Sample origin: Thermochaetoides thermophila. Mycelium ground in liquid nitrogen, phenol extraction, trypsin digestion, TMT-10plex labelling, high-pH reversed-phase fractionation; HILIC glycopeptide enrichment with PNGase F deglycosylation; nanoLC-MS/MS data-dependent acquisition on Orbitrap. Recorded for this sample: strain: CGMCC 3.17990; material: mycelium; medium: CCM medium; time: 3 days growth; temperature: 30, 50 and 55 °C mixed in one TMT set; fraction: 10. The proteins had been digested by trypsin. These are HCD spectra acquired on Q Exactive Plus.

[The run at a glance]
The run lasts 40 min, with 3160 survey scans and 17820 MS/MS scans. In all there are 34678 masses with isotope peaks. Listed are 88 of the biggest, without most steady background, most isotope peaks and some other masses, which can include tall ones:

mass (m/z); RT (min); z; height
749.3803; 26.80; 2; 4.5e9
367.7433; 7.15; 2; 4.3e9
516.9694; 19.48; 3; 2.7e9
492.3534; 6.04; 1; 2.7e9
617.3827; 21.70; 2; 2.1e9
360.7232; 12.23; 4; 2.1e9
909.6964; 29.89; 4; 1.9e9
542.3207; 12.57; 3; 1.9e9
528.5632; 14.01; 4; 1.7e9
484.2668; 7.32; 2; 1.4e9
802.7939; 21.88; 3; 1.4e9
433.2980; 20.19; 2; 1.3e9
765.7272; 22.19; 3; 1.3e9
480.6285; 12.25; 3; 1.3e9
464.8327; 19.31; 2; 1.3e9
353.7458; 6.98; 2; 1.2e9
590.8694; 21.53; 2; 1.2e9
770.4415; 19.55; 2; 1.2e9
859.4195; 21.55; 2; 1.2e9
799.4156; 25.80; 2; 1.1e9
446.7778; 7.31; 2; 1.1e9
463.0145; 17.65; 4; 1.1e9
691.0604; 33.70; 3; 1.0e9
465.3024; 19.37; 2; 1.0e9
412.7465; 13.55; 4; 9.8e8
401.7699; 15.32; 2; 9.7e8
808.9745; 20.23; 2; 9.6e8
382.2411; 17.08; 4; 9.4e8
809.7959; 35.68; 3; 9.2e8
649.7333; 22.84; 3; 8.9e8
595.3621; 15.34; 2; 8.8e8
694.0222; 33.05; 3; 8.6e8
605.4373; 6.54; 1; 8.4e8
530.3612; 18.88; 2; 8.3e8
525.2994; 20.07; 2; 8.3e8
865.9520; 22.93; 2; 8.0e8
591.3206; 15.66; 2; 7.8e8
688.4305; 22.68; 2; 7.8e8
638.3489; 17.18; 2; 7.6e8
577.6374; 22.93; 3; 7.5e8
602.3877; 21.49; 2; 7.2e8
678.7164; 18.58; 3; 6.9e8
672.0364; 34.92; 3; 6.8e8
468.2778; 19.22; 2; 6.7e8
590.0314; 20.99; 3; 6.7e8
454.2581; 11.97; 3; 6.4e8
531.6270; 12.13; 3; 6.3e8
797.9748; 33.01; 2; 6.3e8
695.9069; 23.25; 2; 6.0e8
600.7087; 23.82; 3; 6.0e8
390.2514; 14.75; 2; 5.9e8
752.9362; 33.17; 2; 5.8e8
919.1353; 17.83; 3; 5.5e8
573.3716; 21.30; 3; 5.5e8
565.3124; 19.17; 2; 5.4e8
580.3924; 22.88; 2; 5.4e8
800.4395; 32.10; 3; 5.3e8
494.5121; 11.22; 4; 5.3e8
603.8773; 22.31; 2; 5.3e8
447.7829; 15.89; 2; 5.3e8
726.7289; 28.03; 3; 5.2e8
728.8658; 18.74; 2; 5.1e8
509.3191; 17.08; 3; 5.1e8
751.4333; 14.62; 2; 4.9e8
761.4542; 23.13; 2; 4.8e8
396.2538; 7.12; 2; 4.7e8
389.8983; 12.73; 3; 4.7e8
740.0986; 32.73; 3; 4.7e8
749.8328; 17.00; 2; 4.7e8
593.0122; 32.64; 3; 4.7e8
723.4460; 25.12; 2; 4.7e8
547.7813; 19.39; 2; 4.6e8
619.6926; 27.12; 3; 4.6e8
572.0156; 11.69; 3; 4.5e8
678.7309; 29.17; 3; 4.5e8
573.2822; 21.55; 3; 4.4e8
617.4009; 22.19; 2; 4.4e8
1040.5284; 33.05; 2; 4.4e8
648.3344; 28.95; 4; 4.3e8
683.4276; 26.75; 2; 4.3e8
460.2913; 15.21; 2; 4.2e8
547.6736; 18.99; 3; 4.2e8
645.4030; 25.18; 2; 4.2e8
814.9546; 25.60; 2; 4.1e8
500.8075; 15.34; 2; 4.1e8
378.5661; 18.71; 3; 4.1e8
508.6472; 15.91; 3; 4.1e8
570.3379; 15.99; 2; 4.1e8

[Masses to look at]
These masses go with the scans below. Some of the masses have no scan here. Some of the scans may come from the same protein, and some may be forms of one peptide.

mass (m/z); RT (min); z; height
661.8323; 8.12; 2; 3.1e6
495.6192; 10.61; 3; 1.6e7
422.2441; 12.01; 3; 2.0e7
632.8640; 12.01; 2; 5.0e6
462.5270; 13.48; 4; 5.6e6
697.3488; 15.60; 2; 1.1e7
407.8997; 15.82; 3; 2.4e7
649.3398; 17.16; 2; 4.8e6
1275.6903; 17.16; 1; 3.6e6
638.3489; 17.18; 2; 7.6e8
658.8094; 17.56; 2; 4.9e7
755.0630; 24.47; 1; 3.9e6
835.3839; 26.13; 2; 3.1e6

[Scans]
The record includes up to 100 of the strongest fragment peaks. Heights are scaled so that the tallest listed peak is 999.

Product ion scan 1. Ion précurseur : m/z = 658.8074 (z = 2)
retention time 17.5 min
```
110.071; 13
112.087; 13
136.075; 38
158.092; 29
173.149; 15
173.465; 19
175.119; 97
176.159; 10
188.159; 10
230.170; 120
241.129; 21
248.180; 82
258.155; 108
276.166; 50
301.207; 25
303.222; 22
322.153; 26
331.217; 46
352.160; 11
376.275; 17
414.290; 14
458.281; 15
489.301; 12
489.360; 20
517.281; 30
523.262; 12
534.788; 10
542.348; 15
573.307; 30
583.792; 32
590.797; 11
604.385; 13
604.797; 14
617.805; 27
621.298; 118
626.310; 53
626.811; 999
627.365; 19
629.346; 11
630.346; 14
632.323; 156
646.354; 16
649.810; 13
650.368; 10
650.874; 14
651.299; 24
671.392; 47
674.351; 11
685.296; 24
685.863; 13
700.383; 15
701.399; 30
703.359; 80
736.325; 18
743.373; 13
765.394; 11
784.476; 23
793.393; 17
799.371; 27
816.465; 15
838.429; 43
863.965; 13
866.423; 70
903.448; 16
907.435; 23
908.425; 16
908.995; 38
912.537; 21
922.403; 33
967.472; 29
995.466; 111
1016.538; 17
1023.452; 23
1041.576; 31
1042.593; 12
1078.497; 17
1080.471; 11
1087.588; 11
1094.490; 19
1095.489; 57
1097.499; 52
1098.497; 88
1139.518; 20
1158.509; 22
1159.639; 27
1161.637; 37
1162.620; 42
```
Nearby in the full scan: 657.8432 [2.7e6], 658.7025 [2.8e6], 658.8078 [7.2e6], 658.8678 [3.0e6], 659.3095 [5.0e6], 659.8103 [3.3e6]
Leading candidate: [TMT6plex]-TWDAYEM[Oxidation]R - 99%
From: 40S ribosomal protein S20-like protein (CTHT_0020000, G0S379, Chaetomium thermophilum)
Labelled peaks: 112.09 (imm(R-NH3)), 136.08 (imm(Y)), 158.09 (y1-NH3+), 175.12 (y1+), 230.17 (tag ion), 258.16 (y2-CH4SO+), 303.22 (a1+), 322.15 (y2+), 331.22 (b1+), 489.30 (a2+), 621.30 (y5-CH4SO+), 626.81 (prec-CH4SO++), 632.32 (b3+), 649.81 (prec-H2O++), 685.30 (y5+), 703.36 (b4+), 736.33 (y6-CH4SO+), 838.43 (a5+), 866.42 (b5+), 922.40 (y7-CH4SO+), 967.47 (a6+), 995.47 (b6+), 1078.50 (b7-CH4SO+)

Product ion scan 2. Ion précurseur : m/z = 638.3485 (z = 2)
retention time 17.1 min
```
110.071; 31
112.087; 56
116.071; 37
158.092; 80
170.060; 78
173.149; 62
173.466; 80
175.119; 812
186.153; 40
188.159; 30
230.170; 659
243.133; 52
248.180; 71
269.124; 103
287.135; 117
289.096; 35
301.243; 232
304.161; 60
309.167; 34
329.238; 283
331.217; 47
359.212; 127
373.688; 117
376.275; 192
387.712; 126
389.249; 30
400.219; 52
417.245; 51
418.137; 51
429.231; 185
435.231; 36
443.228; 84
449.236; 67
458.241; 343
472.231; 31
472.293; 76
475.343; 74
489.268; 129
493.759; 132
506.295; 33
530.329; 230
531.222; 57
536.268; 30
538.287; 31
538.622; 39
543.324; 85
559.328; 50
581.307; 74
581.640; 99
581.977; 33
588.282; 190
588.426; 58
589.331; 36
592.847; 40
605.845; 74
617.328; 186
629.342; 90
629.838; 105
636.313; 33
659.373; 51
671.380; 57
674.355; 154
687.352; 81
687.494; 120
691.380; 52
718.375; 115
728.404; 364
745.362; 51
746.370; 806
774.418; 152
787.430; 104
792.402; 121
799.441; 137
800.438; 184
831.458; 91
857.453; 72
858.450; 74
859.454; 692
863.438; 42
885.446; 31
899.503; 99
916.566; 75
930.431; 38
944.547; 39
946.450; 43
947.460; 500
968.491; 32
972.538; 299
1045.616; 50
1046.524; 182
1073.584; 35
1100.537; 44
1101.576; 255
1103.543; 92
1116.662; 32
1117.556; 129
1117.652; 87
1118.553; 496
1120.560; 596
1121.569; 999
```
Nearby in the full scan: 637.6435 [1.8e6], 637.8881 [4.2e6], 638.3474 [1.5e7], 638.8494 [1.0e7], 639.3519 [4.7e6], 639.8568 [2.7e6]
Leading candidate: [TMT6plex]-VC[Carbamidomethyl]QELIER - 99%
From: 40S ribosomal protein S20-like protein (CTHT_0020000, G0S379, Chaetomium thermophilum)
Labelled peaks: 112.09 (imm(R-NH3)), 158.09 (y1-NH3+), 175.12 (y1+), 230.17 (tag ion), 287.14 (y2-NH3+), 301.24 (a1+), 304.16 (y2+), 329.24 (b1+), 400.22 (y3-NH3+), 417.25 (y3+), 418.14 (C[Carbamidomethyl]QE internal), 489.27 (b2+), 530.33 (y4+), 531.22 (C[Carbamidomethyl]QEL internal), 589.33 (a3+), 617.33 (b3+), 629.34 (prec-H2O++), 629.84 (prec-NH3++), 659.37 (y5+), 718.38 (a4+), 746.37 (b4+), 787.43 (y6+), 831.46 (a5+), 859.45 (b5+), 930.43 (y7-NH3+), 944.55 (a6+), 947.46 (y7+), 972.54 (b6+), 1073.58 (a7+), 1101.58 (b7+)

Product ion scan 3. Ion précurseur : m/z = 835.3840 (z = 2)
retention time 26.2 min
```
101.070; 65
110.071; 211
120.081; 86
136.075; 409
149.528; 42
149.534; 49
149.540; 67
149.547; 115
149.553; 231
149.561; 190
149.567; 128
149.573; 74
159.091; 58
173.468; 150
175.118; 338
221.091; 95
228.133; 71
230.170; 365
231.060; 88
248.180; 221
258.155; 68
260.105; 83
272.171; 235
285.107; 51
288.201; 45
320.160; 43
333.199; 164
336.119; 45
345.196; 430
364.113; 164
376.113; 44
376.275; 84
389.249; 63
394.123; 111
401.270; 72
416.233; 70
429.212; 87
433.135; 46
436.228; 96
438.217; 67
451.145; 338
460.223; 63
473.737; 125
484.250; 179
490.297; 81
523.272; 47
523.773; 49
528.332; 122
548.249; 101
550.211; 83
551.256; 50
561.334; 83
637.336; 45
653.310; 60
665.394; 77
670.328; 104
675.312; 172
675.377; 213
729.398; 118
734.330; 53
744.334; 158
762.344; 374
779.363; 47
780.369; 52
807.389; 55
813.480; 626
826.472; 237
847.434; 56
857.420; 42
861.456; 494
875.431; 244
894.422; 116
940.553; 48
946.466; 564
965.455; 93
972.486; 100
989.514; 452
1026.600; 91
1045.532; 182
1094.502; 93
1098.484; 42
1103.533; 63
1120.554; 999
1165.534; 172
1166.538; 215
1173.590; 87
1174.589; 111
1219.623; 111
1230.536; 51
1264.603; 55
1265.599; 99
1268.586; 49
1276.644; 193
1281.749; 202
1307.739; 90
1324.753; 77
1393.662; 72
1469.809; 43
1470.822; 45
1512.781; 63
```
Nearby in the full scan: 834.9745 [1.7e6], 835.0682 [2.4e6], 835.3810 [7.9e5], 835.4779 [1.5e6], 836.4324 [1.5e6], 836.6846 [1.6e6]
Leading candidate: DDYGVMQWNATTLR - 99%
From: Gamma-butyrobetaine hydroxylase-like protein (CTHT_0019990, G0S378, Chaetomium thermophilum)
Labelled peaks: 101.07 (imm(Q)), 136.08 (imm(Y)), 159.09 (imm(W)), 175.12 (y1+), 231.06 (b2+), 288.20 (y2+), 320.16 (YGV internal), 336.12 (DYG internal), 376.11 (b3-H2O+), 389.25 (y3+), 394.12 (b3+), 433.14 (b4-H2O+), 451.15 (b4+), 490.30 (y4+), 550.21 (b5+), 561.33 (y5+), 675.38 (y6+), 861.46 (y7+), 972.49 (y8-NH3+), 989.51 (y8+), 1103.53 (y9-NH3+), 1120.55 (y9+), 1219.62 (y10+), 1276.64 (y11+)

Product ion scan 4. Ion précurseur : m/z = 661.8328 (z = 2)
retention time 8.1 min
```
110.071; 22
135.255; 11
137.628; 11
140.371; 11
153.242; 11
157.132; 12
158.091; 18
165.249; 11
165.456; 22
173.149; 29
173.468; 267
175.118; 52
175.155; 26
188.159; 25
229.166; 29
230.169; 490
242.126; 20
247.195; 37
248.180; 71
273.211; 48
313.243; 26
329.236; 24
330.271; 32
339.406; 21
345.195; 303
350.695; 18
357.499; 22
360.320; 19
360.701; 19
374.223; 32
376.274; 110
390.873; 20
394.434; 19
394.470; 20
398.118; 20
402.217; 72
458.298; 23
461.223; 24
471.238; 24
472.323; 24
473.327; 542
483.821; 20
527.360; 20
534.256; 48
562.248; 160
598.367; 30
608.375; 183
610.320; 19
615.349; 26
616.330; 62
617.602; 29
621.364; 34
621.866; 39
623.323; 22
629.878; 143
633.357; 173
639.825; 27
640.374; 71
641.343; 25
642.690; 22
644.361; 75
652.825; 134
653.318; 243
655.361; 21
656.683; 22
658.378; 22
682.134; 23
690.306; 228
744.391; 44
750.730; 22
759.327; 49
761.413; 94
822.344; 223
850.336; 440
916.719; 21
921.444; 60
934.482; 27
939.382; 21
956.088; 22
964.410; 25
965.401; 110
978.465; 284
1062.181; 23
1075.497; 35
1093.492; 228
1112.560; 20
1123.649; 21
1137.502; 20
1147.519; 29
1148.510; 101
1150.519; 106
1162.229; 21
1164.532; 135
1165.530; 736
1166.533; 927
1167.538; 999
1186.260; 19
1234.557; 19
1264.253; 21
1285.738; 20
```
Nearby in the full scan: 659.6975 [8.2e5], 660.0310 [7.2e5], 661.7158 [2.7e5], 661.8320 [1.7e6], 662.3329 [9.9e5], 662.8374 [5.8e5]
Leading candidate: [TMT6plex]-DGC[Carbamidomethyl]QC[Carbamidomethyl]PK[TMT6plex] - 99%
From: Gamma-butyrobetaine hydroxylase-like protein (CTHT_0019990, G0S378, Chaetomium thermophilum)
Labelled peaks: 230.17 (tag ion), 345.20 (b1+), 374.22 (a2+), 376.27 (y1+), 402.22 (b2+), 461.22 (y5++), 473.33 (y2+), 534.26 (a3+), 562.25 (b3+), 615.35 (y3-H2O+), 616.33 (y3-NH3+), 633.36 (y3+), 652.83 (prec-H2O++), 653.32 (prec-NH3++), 690.31 (b4+), 744.39 (y4-NH3+), 761.41 (y4+), 822.34 (a5+), 850.34 (b5+), 921.44 (y5+), 978.47 (y6+)

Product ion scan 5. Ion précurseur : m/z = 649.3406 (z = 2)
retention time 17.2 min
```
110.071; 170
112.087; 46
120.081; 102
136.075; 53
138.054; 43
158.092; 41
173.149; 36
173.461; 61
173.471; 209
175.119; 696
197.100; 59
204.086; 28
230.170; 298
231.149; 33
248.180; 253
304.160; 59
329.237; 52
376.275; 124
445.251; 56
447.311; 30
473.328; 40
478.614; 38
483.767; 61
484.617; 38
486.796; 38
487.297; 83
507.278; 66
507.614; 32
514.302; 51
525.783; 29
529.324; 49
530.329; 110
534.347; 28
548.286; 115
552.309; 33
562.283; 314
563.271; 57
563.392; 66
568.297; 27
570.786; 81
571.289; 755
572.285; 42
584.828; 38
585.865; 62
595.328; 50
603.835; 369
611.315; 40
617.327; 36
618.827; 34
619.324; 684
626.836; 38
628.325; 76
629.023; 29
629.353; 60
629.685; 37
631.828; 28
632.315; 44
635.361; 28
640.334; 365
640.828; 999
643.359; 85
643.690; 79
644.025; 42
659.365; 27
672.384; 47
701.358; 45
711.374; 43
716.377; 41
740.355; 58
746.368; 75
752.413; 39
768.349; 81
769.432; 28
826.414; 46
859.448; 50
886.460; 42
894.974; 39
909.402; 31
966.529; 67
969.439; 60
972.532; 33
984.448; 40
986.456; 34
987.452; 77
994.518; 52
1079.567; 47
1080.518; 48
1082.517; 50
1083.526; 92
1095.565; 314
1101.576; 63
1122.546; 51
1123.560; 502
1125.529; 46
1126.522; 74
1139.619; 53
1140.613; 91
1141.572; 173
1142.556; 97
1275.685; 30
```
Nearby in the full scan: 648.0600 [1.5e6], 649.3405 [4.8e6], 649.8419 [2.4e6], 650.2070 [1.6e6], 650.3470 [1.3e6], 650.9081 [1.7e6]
Against scan 2, this peptide measures about 21.98 Da heavier. Recurring here: scan 2's b1+, b3+, y1+, y2+ and y4+. Shifted by that mass: scan 2's b4+ to 768.35, b6+ to 994.52, b7+ to 1123.56, y7+ to 969.44.
Leading candidate: [TMT6plex]-VC[Carbamidomethyl]QELIER with a sodium ion in place of a proton (+21.982 Da); the site is not settled - 90%
From: 40S ribosomal protein S20-like protein (CTHT_0020000, G0S379, Chaetomium thermophilum)
Labelled peaks: 112.09 (imm(R-NH3)), 158.09 (y1-NH3+), 175.12 (y1+), 230.17 (tag ion), 304.16 (y2+), 329.24 (b1+), 530.33 (y4+), 617.33 (b3+), 640.33 (prec-H2O++), 640.83 (prec-NH3++), 740.36 (a4+), 768.35 (b4+), 966.53 (a6+), 969.44 (y7+), 994.52 (b6+), 1095.57 (a7+), 1123.56 (b7+)

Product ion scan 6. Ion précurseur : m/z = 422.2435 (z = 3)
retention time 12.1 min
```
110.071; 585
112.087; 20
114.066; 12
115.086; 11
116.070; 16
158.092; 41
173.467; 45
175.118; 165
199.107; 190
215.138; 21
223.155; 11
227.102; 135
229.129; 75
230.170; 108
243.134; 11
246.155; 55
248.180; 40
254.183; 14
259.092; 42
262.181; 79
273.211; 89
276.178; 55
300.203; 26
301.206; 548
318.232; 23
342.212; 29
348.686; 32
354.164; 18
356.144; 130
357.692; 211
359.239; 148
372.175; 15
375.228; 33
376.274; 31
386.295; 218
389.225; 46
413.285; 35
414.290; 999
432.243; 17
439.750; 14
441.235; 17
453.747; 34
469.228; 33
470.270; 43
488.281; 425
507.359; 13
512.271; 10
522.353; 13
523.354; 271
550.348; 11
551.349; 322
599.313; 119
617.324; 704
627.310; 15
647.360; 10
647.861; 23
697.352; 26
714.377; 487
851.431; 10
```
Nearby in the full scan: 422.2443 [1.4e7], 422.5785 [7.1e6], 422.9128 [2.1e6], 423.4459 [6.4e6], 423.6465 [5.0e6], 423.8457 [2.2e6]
Leading candidate: [TMT6plex]-ALHPEEIAR - 99%
From: Putative paired amphipathic helix protein (CTHT_0054930, G0SBV5, Chaetomium thermophilum)
Labelled peaks: 110.07 (imm(H)), 112.09 (imm(R-NH3)), 158.09 (y1-NH3+), 175.12 (y1+), 199.11 (PE-CO internal), 215.14 (EI-CO internal), 227.10 (PE internal), 229.13 (y2-NH3+), 230.17 (tag ion), 243.13 (EI internal), 246.16 (y2+), 259.09 (EE internal), 273.21 (a1+), 276.18 (b3++), 301.21 (b1+), 342.21 (y3-NH3+), 348.69 (y6-H2O++), 354.16 (EEI-H2O internal), 356.14 (PEE internal), 357.69 (y6++), 359.24 (y3+), 372.18 (EEI internal), 386.30 (a2+), 389.23 (b5++), 414.29 (b2+), 453.75 (b6++), 469.23 (PEEI internal), 470.27 (y4-H2O+), 488.28 (y4+), 523.35 (a3+), 551.35 (b3+), 599.31 (y5-H2O+), 617.32 (y5+), 697.35 (y6-NH3+), 714.38 (y6+), 851.43 (y7+)

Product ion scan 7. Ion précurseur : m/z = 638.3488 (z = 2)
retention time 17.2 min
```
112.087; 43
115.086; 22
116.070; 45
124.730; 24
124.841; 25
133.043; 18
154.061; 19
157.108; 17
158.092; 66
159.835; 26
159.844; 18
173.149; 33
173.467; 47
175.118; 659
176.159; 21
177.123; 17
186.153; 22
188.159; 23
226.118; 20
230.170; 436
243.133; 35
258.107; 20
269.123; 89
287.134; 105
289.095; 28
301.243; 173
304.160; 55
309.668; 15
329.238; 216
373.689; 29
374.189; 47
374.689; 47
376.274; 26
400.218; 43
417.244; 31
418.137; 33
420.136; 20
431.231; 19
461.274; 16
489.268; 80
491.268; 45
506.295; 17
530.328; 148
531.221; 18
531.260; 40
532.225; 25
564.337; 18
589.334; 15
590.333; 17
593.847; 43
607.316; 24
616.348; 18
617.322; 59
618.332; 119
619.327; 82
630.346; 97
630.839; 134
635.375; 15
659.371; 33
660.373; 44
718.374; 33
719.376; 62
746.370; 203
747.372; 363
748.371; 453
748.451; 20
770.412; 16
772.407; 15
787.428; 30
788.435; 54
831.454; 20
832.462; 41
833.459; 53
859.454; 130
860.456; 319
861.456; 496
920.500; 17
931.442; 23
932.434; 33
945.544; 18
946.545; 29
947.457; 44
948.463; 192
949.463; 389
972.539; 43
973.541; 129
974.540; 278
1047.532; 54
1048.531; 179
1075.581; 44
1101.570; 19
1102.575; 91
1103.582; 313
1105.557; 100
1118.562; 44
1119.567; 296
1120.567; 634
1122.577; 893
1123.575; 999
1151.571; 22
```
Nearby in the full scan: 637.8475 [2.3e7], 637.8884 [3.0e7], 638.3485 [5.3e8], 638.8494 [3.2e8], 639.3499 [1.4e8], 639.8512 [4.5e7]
The same precursor as scan 2 and at about the same time. The peaks in common include that scan's b7+, y1+, y2+, y3+, y4+, y5+, y6+ and y7+.
Leading candidate: [TMT6plex]-VC[Carbamidomethyl]QELIER - 99%
From: 40S ribosomal protein S20-like protein (CTHT_0020000, G0S379, Chaetomium thermophilum)
Labelled peaks: 112.09 (imm(R-NH3)), 133.04 (imm(C(cam))), 157.11 (y1-H2O+), 158.09 (y1-NH3+), 175.12 (y1+), 230.17 (tag ion), 287.13 (y2-NH3+), 301.24 (a1+), 304.16 (y2+), 329.24 (b1+), 400.22 (y3-NH3+), 417.24 (y3+), 461.27 (a2+), 489.27 (b2+), 530.33 (y4+), 589.33 (a3+), 617.32 (b3+), 659.37 (y5+), 718.37 (a4+), 746.37 (b4+), 787.43 (y6+), 831.45 (a5+), 859.45 (b5+), 947.46 (y7+), 972.54 (b6+), 1101.57 (b7+)

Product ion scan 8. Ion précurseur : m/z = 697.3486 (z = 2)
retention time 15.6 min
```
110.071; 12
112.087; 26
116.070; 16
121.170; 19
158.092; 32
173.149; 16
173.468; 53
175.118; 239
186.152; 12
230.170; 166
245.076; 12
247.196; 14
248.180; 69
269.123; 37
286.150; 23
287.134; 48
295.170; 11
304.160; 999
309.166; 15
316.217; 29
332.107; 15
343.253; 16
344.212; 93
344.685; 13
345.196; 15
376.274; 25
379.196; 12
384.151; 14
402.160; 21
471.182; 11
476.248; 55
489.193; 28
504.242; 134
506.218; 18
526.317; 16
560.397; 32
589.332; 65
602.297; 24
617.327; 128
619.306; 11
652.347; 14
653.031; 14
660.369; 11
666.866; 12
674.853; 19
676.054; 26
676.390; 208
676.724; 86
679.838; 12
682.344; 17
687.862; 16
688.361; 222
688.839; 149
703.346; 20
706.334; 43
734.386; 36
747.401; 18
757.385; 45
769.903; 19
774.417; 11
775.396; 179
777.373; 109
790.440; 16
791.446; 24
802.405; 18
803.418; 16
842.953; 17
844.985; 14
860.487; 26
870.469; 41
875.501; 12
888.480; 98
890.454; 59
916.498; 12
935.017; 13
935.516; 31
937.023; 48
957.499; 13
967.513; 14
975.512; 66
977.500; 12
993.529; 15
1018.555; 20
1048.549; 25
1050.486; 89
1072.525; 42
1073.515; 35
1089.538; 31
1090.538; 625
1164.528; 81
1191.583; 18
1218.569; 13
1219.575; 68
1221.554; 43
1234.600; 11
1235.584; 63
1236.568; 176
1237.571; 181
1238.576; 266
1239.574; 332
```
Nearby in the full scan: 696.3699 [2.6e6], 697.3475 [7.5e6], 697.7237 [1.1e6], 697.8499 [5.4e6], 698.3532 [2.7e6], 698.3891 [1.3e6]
Leading candidate: [TMT6plex]-NC[Carbamidomethyl]IASLSDER - 99%
From: ferric-chelate reductase (NADPH) (CTHT_0039940, G0S8Q2, Chaetomium thermophilum)
Labelled peaks: 112.09 (imm(R-NH3)), 158.09 (y1-NH3+), 175.12 (y1+), 230.17 (tag ion), 245.08 (DE internal), 286.15 (y2-H2O+), 287.13 (y2-NH3+), 304.16 (y2+), 316.22 (a1+), 332.11 (SDE internal), 344.21 (b1+), 402.16 (y3-NH3+), 476.25 (a2+), 489.19 (y4-NH3+), 504.24 (b2+), 506.22 (y4+), 589.33 (a3+), 617.33 (b3+), 619.31 (y5+), 660.37 (a4+), 688.36 (b4+), 688.84 (prec-NH3++), 706.33 (y6+), 747.40 (a5+), 757.39 (b5-H2O+), 775.40 (b5+), 777.37 (y7+), 860.49 (a6+), 870.47 (b6-H2O+), 888.48 (b6+), 890.45 (y8+), 957.50 (b7-H2O+), 975.51 (b7+), 1050.49 (y9+), 1072.53 (b8-H2O+), 1073.52 (b8-NH3+), 1090.54 (b8+), 1191.58 (a9+), 1219.58 (b9+)

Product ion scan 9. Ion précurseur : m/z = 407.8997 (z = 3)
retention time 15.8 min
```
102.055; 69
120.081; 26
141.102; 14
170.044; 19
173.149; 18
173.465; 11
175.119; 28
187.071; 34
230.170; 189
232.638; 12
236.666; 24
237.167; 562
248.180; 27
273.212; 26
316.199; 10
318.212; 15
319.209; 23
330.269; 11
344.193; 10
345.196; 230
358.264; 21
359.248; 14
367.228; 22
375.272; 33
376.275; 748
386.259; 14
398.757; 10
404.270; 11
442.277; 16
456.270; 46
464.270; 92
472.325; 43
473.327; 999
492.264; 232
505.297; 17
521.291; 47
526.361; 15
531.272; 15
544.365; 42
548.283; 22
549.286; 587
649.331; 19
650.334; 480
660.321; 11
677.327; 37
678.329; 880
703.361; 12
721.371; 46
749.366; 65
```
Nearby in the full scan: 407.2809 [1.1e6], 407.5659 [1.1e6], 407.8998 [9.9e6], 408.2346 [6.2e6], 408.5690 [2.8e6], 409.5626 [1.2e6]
Leading candidate: [TMT6plex]-DFGEAPK[TMT6plex] - 99%
From: 40S ribosomal protein S20-like protein (CTHT_0020000, G0S379, Chaetomium thermophilum)
Labelled peaks: 102.06 (imm(E)), 120.08 (imm(F)), 187.07 (GE internal), 230.17 (tag ion), 237.17 (y2++), 345.20 (b1+), 358.26 (y1-H2O+), 359.25 (y1-NH3+), 376.28 (y1+), 464.27 (a2+), 473.33 (y2+), 492.26 (b2+), 521.29 (a3+), 531.27 (b3-H2O+), 544.37 (y3+), 549.29 (b3+), 650.33 (a4+), 660.32 (b4-H2O+), 678.33 (b4+), 721.37 (a5+), 749.37 (b5+)

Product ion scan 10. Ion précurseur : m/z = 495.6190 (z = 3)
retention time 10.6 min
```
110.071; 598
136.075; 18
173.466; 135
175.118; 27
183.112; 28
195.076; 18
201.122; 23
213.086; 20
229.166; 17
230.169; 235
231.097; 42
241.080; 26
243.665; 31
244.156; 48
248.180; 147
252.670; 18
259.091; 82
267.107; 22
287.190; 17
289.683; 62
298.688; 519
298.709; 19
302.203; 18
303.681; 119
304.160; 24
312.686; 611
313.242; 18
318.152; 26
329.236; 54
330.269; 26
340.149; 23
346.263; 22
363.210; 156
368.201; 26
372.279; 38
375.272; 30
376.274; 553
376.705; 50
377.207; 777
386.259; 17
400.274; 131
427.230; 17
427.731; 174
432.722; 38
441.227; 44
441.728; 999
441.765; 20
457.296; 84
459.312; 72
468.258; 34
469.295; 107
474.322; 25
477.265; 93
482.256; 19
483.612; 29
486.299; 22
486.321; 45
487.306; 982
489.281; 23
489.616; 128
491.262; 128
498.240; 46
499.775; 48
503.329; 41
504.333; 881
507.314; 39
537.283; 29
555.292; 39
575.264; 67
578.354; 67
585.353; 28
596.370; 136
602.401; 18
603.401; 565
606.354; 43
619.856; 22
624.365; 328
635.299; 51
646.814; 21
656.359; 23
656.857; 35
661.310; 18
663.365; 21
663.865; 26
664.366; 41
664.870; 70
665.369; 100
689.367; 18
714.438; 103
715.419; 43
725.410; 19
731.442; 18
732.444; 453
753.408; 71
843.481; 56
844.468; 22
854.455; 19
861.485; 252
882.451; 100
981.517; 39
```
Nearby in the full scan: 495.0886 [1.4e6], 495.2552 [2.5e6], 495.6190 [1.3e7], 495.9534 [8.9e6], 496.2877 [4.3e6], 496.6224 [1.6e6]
Leading candidate: [TMT6plex]-GLSHEEVQK[TMT6plex] - 99%
From: Putative paired amphipathic helix protein (CTHT_0054930, G0SBV5, Chaetomium thermophilum)
Labelled peaks: 110.07 (imm(H)), 183.11 (LS-H2O internal), 201.12 (LS internal), 230.17 (tag ion), 231.10 (EE-CO internal), 241.08 (EE-H2O internal), 244.16 (y2-NH3++), 252.67 (y2++), 259.09 (EE internal), 267.11 (HE internal), 287.19 (b1+), 302.20 (y3++), 303.68 (b4-H2O++), 312.69 (b4++), 368.20 (b5-H2O++), 372.28 (a2+), 376.27 (y1+), 377.21 (b5++), 400.27 (b2+), 432.72 (b6-H2O++), 441.73 (b6++), 459.31 (a3+), 469.30 (b3-H2O+), 482.26 (b7-H2O++), 486.32 (y2-H2O+), 487.31 (b3+), 489.62 (prec-H2O+++), 491.26 (b7++), 499.78 (y6++), 504.33 (y2+), 555.29 (b8++), 596.37 (a4+), 603.40 (y3+), 606.35 (b4-H2O+), 624.37 (b4+), 714.44 (y4-H2O+), 715.42 (y4-NH3+), 725.41 (a5+), 732.44 (y4+), 753.41 (b5+), 843.48 (y5-H2O+), 854.46 (a6+), 861.49 (y5+), 882.45 (b6+), 981.52 (b7+)

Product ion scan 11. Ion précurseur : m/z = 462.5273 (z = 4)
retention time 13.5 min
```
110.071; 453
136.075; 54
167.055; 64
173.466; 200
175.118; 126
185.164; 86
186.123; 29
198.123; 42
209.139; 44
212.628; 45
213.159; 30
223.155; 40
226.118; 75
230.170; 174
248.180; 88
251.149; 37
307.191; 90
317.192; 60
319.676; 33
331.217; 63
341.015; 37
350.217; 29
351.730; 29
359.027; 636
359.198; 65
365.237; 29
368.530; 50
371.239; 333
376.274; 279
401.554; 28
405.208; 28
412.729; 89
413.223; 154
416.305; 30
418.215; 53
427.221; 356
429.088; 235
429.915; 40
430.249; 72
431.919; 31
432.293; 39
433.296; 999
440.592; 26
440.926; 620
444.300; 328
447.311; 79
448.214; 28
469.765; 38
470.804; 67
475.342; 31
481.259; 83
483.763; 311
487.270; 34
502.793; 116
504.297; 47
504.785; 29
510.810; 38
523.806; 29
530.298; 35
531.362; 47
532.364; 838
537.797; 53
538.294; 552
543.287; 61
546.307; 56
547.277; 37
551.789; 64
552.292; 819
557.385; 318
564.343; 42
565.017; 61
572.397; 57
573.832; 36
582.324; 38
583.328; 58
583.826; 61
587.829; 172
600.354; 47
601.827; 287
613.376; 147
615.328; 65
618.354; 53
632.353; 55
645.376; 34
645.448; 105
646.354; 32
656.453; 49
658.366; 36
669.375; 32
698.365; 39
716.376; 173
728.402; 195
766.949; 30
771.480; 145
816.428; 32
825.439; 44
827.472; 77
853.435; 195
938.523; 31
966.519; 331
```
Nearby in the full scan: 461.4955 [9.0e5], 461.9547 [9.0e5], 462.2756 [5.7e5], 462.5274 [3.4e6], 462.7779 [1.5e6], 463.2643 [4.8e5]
Leading candidate: [TMT6plex]-AEGQTHLHVIVGK[TMT6plex] - 99%
From: Smr domain-containing protein (CTHT_0022930, G0S4I3, Chaetomium thermophilum)
Labelled peaks: 110.07 (imm(H)), 185.16 (VI-CO internal), 213.16 (VI internal), 223.16 (HL-CO internal), 230.17 (tag ion), 251.15 (HL internal), 350.22 (LHV internal), 368.53 (b8+++), 376.27 (y1+), 401.55 (b9+++), 418.22 (b6-H2O++), 427.22 (b6++), 430.25 (b2+), 433.30 (y2+), 483.76 (b7++), 487.27 (b3+), 532.36 (y3+), 543.29 (b8-H2O++), 552.29 (b8++), 601.83 (b9++), 615.33 (b4+), 645.45 (y4+), 658.37 (b10++), 698.37 (b5-H2O+), 716.38 (b5+), 825.44 (a6+), 853.44 (b6+), 938.52 (a7+), 966.52 (b7+)

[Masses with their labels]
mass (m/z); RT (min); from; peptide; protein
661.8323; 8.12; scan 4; [TMT6plex]-DGC[Carbamidomethyl]QC[Carbamidomethyl]PK[TMT6plex]; Gamma-butyrobetaine hydroxylase-like protein (G0S378)
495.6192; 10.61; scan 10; [TMT6plex]-GLSHEEVQK[TMT6plex]; Putative paired amphipathic helix protein (G0SBV5)
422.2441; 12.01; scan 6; [TMT6plex]-ALHPEEIAR; Putative paired amphipathic helix protein (G0SBV5)
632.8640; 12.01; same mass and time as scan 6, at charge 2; [TMT6plex]-ALHPEEIAR; Putative paired amphipathic helix protein (G0SBV5)
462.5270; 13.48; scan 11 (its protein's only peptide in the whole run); [TMT6plex]-AEGQTHLHVIVGK[TMT6plex]; Smr domain-containing protein (G0S4I3) (rests on one peptide)
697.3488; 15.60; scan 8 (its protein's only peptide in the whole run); [TMT6plex]-NC[Carbamidomethyl]IASLSDER; ferric-chelate reductase (NADPH) (G0S8Q2) (rests on one peptide)
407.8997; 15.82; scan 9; [TMT6plex]-DFGEAPK[TMT6plex]; 40S ribosomal protein S20-like protein (G0S379)
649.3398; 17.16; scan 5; [TMT6plex]-VC[Carbamidomethyl]QELIER with a sodium ion in place of a proton (+21.982 Da) (unlocalised); 40S ribosomal protein S20-like protein (G0S379)
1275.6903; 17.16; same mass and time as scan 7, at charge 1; [TMT6plex]-VC[Carbamidomethyl]QELIER; 40S ribosomal protein S20-like protein (G0S379)
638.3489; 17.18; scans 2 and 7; [TMT6plex]-VC[Carbamidomethyl]QELIER; 40S ribosomal protein S20-like protein (G0S379)
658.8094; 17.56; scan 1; [TMT6plex]-TWDAYEM[Oxidation]R; 40S ribosomal protein S20-like protein (G0S379)
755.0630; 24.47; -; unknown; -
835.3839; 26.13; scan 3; DDYGVMQWNATTLR; Gamma-butyrobetaine hydroxylase-like protein (G0S378)

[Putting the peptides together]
- Scans 1, 2, 5, 7 and 9: 3 peptides of 40S ribosomal protein S20-like protein (CTHT_0020000, G0S379, Chaetomium thermophilum). These scans cover residues 9-15, 34-41 and 75-82 of its 116 residues.
- Scans 3 and 4: 2 peptides of Gamma-butyrobetaine hydroxylase-like protein (CTHT_0019990, G0S378, Chaetomium thermophilum). These scans cover residues 146-159 and 178-184 of its 617 residues.
- Scans 6 and 10: 2 peptides of Putative paired amphipathic helix protein (CTHT_0054930, G0SBV5, Chaetomium thermophilum). These scans cover residues 258-266 and 1685-1693 of its 1974 residues.